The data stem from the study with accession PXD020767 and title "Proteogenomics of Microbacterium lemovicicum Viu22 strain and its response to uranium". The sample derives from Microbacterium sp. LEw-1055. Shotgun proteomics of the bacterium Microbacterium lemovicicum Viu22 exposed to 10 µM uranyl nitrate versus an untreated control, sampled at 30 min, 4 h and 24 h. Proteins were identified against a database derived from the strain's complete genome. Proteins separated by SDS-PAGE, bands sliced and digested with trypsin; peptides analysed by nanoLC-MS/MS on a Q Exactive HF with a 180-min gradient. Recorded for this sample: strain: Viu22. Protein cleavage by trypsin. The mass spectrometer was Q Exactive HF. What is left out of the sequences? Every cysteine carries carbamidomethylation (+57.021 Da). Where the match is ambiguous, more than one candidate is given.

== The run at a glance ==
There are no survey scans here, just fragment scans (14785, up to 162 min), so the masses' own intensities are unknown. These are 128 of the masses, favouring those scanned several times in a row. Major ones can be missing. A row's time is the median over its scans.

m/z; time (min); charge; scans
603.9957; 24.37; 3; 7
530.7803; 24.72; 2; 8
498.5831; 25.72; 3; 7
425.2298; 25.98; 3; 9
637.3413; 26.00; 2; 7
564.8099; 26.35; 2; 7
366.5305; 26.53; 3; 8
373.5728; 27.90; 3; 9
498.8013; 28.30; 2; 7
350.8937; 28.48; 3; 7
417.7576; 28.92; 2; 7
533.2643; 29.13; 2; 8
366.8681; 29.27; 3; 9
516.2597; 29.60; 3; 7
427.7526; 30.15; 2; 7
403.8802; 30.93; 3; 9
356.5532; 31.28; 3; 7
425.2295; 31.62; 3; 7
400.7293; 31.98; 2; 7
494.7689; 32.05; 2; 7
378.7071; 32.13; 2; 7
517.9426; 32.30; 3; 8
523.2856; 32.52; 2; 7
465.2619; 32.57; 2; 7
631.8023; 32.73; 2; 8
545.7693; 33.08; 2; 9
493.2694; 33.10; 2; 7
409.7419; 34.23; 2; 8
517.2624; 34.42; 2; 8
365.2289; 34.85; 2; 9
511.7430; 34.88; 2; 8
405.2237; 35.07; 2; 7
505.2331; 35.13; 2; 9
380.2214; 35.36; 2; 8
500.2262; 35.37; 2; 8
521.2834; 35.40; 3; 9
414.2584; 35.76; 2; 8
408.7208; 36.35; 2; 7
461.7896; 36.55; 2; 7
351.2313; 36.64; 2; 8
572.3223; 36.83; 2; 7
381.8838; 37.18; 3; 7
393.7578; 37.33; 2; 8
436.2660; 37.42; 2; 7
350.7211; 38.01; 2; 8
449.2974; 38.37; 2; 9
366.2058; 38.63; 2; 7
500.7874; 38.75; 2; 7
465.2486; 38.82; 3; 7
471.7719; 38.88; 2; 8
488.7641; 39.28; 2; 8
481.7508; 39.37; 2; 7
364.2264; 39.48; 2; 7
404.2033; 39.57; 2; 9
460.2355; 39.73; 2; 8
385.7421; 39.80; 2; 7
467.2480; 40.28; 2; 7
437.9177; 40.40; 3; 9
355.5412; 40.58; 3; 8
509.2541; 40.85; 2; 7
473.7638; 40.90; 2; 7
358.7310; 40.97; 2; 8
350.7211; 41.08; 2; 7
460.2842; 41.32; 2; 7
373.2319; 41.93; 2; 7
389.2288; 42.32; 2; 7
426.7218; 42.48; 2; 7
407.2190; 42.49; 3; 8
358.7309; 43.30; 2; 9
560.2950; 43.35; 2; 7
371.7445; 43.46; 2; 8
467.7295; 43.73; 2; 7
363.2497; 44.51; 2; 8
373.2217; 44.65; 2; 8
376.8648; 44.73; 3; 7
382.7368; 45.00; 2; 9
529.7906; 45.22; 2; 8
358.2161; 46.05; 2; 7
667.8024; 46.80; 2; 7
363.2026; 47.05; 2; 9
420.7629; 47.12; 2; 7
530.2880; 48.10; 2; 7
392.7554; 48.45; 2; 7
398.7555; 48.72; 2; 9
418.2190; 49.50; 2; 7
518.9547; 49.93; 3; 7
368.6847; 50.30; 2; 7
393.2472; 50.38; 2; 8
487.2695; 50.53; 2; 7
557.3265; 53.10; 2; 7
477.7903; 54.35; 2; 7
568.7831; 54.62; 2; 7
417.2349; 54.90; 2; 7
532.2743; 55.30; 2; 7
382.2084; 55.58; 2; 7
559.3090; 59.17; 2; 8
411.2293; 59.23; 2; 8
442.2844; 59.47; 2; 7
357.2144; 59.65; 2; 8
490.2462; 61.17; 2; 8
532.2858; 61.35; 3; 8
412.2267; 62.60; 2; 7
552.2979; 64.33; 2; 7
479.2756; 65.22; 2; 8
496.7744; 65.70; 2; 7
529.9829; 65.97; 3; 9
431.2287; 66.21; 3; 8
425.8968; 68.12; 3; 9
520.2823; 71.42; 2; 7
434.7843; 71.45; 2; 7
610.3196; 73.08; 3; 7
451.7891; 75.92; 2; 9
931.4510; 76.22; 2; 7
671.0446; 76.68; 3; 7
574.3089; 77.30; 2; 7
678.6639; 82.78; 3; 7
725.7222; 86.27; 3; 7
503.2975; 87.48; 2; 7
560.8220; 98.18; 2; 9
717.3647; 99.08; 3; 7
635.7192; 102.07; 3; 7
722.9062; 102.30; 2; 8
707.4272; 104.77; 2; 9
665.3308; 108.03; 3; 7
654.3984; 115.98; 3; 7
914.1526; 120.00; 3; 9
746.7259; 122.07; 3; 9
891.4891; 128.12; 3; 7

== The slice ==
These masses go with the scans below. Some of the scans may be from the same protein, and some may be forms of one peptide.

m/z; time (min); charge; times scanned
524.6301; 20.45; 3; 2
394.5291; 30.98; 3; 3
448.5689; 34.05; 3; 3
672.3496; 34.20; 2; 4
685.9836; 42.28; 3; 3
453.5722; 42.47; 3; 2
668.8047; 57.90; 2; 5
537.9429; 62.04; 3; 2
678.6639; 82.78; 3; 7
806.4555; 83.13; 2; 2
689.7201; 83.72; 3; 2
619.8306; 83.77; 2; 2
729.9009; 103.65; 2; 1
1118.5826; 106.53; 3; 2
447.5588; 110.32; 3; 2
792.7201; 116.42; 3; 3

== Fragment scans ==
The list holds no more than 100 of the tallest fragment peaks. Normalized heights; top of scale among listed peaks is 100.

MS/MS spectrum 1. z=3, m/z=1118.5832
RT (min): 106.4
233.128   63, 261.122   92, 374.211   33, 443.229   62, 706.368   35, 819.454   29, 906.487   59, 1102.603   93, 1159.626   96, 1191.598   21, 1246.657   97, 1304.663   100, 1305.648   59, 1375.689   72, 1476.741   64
Best hit: KELSSSASTSVNLPYLSLTESGPVSLSETITR (confidence 90%)
What each peak is:
* 233.13 = int(PY-CO)
* 261.12 = int(PY)
* 706.37 = y6
* 819.45 = y7
* 906.49 = y8
* 1102.60 = y10
* 1159.63 = y11
* 1246.66 = y12
* 1304.66 = b13
* 1375.69 = y13
* 1476.74 = y14

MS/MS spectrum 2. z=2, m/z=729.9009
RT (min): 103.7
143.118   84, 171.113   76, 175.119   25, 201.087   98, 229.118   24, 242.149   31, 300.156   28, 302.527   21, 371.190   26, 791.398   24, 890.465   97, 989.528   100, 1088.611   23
Best hit: GLAEVVVSEFGPVR (confidence 99%)
What each peak is:
* 143.12 = a2
* 171.11 = b2
* 175.12 = y1
* 201.09 = int(AE)
* 229.12 = int(EV)
* 242.15 = b3
* 300.16 = int(AEV)
* 371.19 = b4
* 791.40 = y7
* 890.47 = y8
* 989.53 = y9
* 1088.61 = y10

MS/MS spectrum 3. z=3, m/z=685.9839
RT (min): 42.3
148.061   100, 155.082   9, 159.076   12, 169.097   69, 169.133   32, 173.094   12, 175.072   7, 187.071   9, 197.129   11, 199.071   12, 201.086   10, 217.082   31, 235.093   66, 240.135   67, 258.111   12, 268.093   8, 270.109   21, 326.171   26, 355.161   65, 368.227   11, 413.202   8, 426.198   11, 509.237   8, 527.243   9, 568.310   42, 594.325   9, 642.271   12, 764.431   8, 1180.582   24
Best hit: AEKPAAPVESAEPAADATDSE (confidence 90%)
What each peak is:
* 148.06 = y1
* 159.08 = int(SA)
* 169.10 = int(PA)
* 169.13 = int(PV-CO)
* 173.09 = a2
* 187.07 = int(AD)
* 197.13 = int(PV)
* 201.09 = b2
* 217.08 = y2-H2O
* 235.09 = y2
* 240.14 = b5-H2O²⁺
* 258.11 = int(AAD)
* 326.17 = int(PVE)
* 355.16 = int(PAAD)
* 368.23 = int(KPAA)
* 413.20 = int(PVES)
* 426.20 = int(PAADA)
* 527.24 = int(PAADAT)
* 568.31 = b6
* 764.43 = b8
* 1180.58 = b12

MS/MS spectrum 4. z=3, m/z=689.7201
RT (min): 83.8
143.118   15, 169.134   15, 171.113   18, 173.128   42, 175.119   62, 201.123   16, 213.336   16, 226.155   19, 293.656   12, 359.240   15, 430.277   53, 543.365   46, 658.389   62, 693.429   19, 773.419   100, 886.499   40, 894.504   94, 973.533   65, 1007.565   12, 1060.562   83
Best hit: TPKPVVASGGISSLDDIAALR (confidence 99%)
Source protein: a variant or close relative of 1-(5-phosphoribosyl)-5-[(5-phosphoribosylamino)methylideneamino] imidazole-4-carboxamide isomerase (hisA, A0A147F2I8, Microbacterium testaceum)
What each peak is:
* 171.11 = a2
* 173.13 = int(IS-CO)
* 175.12 = y1
* 201.12 = int(IS)
* 226.16 = int(PK)
* 359.24 = y3
* 430.28 = y4
* 543.37 = y5
* 658.39 = y6
* 693.43 = b7
* 773.42 = y7
* 886.50 = y8
* 894.50 = b10
* 973.53 = y9
* 1060.56 = y10

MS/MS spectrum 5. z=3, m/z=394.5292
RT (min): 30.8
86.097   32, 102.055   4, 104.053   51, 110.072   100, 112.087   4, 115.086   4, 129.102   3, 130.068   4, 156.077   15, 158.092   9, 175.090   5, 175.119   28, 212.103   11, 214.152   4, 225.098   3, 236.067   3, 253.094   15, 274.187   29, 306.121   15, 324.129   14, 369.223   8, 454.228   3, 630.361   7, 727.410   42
Best hit: MADHPNIEVR (confidence 90%)
What each peak is:
* 86.10 = L/I immonium
* 102.06 = E immonium
* 104.05 = M immonium
* 110.07 = H immonium
* 112.09 = R-NH3 immonium
* 158.09 = y1-NH3
* 175.09 = a2
* 175.12 = y1
* 212.10 = int(PN)
* 225.10 = int(DH-CO)
* 253.09 = int(DH)
* 274.19 = y2
* 324.13 = int(ADH)
* 454.23 = int(PNIE)
* 630.36 = y5
* 727.41 = y6

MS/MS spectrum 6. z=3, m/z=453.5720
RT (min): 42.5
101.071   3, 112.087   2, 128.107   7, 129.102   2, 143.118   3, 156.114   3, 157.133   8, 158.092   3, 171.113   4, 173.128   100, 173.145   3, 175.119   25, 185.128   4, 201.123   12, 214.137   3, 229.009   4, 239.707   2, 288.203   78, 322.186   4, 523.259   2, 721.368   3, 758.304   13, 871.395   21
Best hit: SLLGQEGRDDLR (confidence 90%)
What each peak is:
* 101.07 = Q immonium
* 112.09 = R-NH3 immonium
* 143.12 = int(LG-CO)
* 158.09 = y1-NH3
* 171.11 = int(LG)
* 173.13 = a2
* 175.12 = y1
* 201.12 = b2
* 288.20 = y2
* 523.26 = y9²⁺

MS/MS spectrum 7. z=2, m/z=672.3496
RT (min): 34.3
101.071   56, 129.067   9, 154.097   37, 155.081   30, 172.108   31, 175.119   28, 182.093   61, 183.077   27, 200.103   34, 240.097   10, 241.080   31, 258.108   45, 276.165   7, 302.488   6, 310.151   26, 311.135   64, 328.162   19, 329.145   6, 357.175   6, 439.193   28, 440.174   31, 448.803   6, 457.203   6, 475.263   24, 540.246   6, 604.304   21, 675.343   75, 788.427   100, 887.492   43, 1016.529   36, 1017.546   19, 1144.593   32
Best hit: QAQEVIAEQATR (confidence 75%); or QAQEVLAEQATR (confidence 20%)
Source protein: Small ribosomal subunit protein uS2 (rpsB, A0A147EVH8, Microbacterium testaceum)
What each peak is, taking the likeliest candidate:
* 101.07 = a1
* 172.11 = a2
* 175.12 = y1
* 182.09 = b2-H2O
* 183.08 = b2-NH3
* 200.10 = b2
* 240.10 = int(QE-H2O)
* 258.11 = int(QE)
* 276.17 = y2
* 310.15 = b3-H2O
* 311.14 = b3-NH3
* 328.16 = b3
* 329.15 = int(AQE)
* 357.18 = int(QEV)
* 439.19 = b4-H2O
* 440.17 = b4-NH3
* 457.20 = b4
* 475.26 = y4
* 604.30 = y5
* 675.34 = y6
* 788.43 = y7
* 887.49 = y8
* 1016.53 = y9
* 1144.59 = y10

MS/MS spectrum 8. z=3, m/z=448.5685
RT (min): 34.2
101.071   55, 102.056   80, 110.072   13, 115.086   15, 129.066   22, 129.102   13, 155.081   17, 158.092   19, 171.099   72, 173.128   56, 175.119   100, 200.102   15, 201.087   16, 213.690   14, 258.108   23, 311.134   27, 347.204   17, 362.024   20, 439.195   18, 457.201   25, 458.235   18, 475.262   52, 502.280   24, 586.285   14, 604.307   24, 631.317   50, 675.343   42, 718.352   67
Best hit: QAQEVIAEQATR (confidence 75%); or QAQEVLAEQATR (confidence 20%)
Source protein: Small ribosomal subunit protein uS2 (rpsB, A0A147EVH8, Microbacterium testaceum)
What each peak is, taking the likeliest candidate:
* 101.07 = a1
* 102.06 = E immonium
* 158.09 = y1-NH3
* 175.12 = y1
* 200.10 = b2
* 201.09 = int(AE)
* 258.11 = int(QE)
* 311.13 = b3-NH3
* 347.20 = y3
* 439.20 = b4-H2O
* 457.20 = b4
* 458.24 = y4-NH3
* 475.26 = y4
* 604.31 = y5
* 675.34 = y6

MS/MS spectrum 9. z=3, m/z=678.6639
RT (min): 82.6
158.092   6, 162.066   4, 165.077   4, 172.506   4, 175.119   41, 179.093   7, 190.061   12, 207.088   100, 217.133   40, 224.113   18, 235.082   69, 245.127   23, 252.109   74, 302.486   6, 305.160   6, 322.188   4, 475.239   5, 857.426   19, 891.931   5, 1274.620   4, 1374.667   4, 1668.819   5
Best hit: HNPFFTNYRPQFYFR (confidence 90%)
Source protein: Elongation factor Tu (tuf, A0A147F023, Microbacterium testaceum)
What each peak is:
* 158.09 = y1-NH3
* 175.12 = y1
* 217.13 = int(PF-CO)
* 224.11 = a2
* 235.08 = b2-NH3
* 245.13 = int(PF)
* 252.11 = b2
* 305.16 = y2-NH3
* 322.19 = y2
* 857.43 = y6
* 891.93 = y13²⁺
* 1274.62 = b10
* 1374.67 = y10-NH3
* 1668.82 = y12-NH3

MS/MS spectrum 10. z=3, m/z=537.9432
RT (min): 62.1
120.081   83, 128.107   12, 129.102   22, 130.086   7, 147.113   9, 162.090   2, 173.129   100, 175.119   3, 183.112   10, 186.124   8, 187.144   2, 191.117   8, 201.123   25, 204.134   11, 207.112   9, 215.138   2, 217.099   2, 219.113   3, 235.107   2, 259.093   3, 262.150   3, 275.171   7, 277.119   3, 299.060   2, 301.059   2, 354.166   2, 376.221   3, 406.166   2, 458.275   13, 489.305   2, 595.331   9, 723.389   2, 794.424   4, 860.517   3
Best hit: EVAFEELAQHPVSR (confidence 90%)
What each peak is:
* 120.08 = F immonium
* 175.12 = y1
* 201.12 = a2
* 262.15 = y2
* 458.28 = y4
* 595.33 = y5
* 723.39 = y6
* 794.42 = y7
Likely interfering peptide: SIFSDSIKDKLTAGK/3 at m/z 537.30, with y1 147.11, y2 204.13, y3 275.17, y4 376.22, y5 489.31, y8 860.52

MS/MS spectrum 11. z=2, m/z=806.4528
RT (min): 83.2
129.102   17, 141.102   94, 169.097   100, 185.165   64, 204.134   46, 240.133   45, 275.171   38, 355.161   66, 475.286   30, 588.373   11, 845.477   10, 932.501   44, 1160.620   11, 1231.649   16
Best hit: VIPAADLSEQISLAGK (confidence 99%)
What each peak is:
* 129.10 = y1-H2O
* 141.10 = int(PA-CO)
* 169.10 = int(PA)
* 185.17 = a2
* 204.13 = y2
* 240.13 = int(PAA)
* 275.17 = y3
* 355.16 = int(PAAD)
* 475.29 = y5
* 588.37 = y6
* 845.48 = y8
* 932.50 = y9
* 1160.62 = y11
* 1231.65 = y12

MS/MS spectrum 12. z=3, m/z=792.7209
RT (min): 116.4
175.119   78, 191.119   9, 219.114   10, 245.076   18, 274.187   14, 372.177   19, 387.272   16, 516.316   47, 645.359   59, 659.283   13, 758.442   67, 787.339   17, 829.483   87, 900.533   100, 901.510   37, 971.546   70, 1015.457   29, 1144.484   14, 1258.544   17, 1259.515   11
Best hit: ASFSHEQLDENFAAALEEIVR (confidence 99%)
What each peak is:
* 175.12 = y1
* 191.12 = int(FA-CO)
* 219.11 = int(FA)
* 245.08 = int(DE)
* 274.19 = y2
* 372.18 = int(LEE)
* 387.27 = y3
* 516.32 = y4
* 645.36 = y5
* 659.28 = b6
* 758.44 = y6
* 787.34 = b7
* 829.48 = y7
* 971.55 = y9
* 1015.46 = b9
* 1144.48 = b10
* 1258.54 = b11

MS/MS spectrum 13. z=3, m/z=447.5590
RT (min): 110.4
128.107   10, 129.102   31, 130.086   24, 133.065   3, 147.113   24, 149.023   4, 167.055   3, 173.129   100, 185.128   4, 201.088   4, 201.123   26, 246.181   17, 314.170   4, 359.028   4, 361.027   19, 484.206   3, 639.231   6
Best hit: unknown

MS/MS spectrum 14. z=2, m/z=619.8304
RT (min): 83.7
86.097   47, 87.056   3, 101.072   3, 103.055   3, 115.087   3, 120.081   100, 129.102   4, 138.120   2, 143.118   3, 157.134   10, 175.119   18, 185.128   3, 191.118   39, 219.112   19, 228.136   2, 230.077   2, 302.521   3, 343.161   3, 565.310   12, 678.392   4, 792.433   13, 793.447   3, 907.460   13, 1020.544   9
Best hit: FALDNINYIR (confidence 99%)
What each peak is:
* 86.10 = L/I immonium
* 87.06 = N immonium
* 120.08 = F immonium
* 157.13 = int(AL-CO)
* 175.12 = y1
* 185.13 = int(AL)
* 191.12 = a2
* 219.11 = b2
* 228.14 = int(NI)
* 230.08 = int(DN)
* 343.16 = int(LDN)
* 565.31 = y4
* 678.39 = y5
* 792.43 = y6
* 907.46 = y7
* 1020.54 = y8

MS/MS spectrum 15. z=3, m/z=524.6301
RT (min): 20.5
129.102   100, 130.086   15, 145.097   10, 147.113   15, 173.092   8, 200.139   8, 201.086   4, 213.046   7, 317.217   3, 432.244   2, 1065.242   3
Best hit: AKTAEAQNKVVDAVK (confidence 90%)
What each peak is:
* 129.10 = y1-H2O
* 130.09 = y1-NH3
* 147.11 = y1
* 200.14 = b2
* 317.22 = y3
* 432.24 = y4

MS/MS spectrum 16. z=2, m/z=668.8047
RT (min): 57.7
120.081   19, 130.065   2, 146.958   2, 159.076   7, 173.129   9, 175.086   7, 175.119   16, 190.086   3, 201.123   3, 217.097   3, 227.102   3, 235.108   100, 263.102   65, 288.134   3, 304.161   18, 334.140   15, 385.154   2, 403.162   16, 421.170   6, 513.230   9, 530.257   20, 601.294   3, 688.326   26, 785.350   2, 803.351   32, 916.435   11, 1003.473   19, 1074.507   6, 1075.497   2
Best hit: DFASIDSAPEER (confidence 99%)
Source protein: Elongation factor Tu (tuf, A0A147F023, Microbacterium testaceum)
What each peak is:
* 120.08 = F immonium
* 159.08 = int(AS)
* 173.13 = int(SI-CO)
* 175.12 = y1
* 201.12 = int(SI)
* 227.10 = int(PE)
* 235.11 = a2
* 263.10 = b2
* 304.16 = y2
* 334.14 = b3
* 403.16 = b4-H2O
* 421.17 = b4
* 513.23 = y4-NH3
* 530.26 = y4
* 601.29 = y5
* 688.33 = y6
* 803.35 = y7
* 916.44 = y8
* 1003.47 = y9
* 1074.51 = y10

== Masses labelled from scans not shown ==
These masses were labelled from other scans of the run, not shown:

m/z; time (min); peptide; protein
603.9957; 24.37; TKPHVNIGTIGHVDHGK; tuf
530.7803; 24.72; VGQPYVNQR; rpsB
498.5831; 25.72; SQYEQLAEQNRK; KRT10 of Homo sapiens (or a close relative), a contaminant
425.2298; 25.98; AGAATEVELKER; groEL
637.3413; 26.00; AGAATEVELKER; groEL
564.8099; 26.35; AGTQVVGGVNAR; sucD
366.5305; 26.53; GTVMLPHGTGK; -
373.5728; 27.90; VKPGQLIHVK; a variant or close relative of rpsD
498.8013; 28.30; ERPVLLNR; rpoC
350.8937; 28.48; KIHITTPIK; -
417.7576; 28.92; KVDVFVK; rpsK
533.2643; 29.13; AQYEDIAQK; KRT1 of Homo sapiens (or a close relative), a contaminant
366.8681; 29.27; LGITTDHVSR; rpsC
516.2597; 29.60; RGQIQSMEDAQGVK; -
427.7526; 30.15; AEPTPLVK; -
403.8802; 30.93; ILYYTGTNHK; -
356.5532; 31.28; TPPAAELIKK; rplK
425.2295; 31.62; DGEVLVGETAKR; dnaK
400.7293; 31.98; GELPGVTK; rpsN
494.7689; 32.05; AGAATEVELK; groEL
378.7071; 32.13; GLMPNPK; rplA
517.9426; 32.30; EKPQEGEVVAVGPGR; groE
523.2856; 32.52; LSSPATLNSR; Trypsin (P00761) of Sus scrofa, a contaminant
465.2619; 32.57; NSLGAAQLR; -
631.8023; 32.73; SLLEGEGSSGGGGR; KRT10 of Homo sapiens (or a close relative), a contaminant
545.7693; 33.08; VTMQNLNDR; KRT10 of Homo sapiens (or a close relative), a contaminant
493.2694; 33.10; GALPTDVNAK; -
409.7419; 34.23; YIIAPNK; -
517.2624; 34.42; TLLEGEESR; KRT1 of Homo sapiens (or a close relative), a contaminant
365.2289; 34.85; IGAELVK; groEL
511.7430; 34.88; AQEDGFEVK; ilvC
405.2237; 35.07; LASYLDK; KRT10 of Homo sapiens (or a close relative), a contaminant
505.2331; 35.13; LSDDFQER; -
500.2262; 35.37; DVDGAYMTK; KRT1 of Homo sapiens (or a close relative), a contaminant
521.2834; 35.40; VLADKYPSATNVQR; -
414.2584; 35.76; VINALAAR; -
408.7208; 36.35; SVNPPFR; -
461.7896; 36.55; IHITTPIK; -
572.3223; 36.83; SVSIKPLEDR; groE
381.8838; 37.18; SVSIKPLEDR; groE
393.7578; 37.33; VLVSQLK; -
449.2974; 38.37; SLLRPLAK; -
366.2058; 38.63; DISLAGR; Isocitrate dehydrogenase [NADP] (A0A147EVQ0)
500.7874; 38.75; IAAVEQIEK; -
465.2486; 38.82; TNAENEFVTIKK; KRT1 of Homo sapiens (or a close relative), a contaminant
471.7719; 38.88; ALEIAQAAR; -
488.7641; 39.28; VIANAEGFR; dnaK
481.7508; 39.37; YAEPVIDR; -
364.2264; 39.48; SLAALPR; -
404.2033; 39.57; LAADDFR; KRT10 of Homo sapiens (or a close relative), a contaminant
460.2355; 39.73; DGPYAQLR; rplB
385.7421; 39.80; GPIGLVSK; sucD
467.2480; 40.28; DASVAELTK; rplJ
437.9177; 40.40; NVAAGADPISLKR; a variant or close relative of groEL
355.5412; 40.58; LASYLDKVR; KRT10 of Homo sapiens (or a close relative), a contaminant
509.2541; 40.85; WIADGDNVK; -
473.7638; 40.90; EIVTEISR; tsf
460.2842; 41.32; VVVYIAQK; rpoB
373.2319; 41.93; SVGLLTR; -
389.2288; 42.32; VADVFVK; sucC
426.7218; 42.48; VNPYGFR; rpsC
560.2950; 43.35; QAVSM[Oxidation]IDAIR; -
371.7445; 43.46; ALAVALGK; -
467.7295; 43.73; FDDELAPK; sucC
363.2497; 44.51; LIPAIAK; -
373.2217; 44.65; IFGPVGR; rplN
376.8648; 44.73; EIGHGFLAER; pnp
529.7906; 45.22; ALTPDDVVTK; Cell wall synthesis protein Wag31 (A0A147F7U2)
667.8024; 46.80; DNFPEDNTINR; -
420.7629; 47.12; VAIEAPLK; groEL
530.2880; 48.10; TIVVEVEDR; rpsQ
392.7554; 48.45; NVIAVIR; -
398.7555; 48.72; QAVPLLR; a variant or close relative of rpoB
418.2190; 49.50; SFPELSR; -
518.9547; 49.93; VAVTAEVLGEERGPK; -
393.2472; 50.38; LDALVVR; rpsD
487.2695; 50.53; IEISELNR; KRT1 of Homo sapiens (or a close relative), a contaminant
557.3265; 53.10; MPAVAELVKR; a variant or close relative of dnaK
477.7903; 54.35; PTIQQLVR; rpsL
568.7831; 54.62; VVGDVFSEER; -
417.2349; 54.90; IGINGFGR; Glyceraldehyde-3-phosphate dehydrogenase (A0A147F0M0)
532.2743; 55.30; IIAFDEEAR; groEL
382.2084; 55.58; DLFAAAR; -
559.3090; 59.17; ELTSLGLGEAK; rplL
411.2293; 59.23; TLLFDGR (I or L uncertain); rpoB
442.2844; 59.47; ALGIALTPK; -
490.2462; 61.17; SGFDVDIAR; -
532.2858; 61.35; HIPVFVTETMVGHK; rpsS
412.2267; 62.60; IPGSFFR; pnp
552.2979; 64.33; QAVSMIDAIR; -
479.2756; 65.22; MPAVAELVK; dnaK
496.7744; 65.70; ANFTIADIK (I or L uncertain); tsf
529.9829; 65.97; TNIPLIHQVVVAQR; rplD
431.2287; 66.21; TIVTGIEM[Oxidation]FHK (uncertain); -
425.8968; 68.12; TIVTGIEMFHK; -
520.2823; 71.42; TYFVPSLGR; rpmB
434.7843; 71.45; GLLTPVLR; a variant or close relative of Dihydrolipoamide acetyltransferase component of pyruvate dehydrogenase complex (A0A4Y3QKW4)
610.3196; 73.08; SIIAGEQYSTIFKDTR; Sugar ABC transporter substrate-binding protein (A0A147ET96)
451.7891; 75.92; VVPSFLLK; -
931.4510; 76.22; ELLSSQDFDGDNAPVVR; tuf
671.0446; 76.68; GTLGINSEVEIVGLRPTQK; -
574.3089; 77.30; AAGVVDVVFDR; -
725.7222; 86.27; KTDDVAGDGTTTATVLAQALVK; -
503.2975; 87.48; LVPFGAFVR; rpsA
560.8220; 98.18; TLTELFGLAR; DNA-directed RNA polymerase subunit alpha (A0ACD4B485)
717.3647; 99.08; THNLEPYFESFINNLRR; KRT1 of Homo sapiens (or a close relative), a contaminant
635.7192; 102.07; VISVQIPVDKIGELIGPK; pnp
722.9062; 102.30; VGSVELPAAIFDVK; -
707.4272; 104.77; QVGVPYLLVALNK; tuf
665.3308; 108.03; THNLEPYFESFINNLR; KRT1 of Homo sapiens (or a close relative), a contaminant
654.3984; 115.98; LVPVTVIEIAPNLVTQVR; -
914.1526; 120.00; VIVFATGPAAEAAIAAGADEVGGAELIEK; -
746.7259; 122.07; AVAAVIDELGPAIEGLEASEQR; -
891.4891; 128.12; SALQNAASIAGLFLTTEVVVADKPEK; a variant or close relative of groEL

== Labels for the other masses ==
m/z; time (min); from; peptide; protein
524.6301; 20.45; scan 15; AKTAEAQNKVVDAVK; -
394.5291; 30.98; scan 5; MADHPNIEVR; -
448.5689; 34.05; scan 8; QAQEVIAEQATR (I or L uncertain); rpsB
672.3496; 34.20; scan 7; QAQEVIAEQATR (I or L uncertain); rpsB
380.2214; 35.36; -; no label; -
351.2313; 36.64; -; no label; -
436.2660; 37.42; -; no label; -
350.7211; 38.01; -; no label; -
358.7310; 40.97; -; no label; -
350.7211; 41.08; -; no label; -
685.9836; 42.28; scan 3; AEKPAAPVESAEPAADATDSE; -
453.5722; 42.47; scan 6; SLLGQEGRDDLR; -
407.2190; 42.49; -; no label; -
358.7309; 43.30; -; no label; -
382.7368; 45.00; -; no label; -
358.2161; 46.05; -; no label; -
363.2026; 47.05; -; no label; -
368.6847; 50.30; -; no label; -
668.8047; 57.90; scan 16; DFASIDSAPEER; tuf
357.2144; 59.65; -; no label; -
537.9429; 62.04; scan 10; EVAFEELAQHPVSR; -
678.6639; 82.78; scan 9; HNPFFTNYRPQFYFR; tuf
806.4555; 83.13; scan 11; VIPAADLSEQISLAGK; -
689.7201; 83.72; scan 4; TPKPVVASGGISSLDDIAALR; a variant or close relative of hisA
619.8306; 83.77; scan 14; FALDNINYIR; -
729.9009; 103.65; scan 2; GLAEVVVSEFGPVR; -
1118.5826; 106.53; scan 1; KELSSSASTSVNLPYLSLTESGPVSLSETITR; -
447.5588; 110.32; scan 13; no label; -
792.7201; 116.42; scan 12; ASFSHEQLDENFAAALEEIVR; -

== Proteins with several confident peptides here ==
- Scans 9 and 16: 2 peptides of Elongation factor Tu (tuf, A0A147F023, Microbacterium testaceum). These scans cover residues 49-60 and 323-337 of its 397 residues.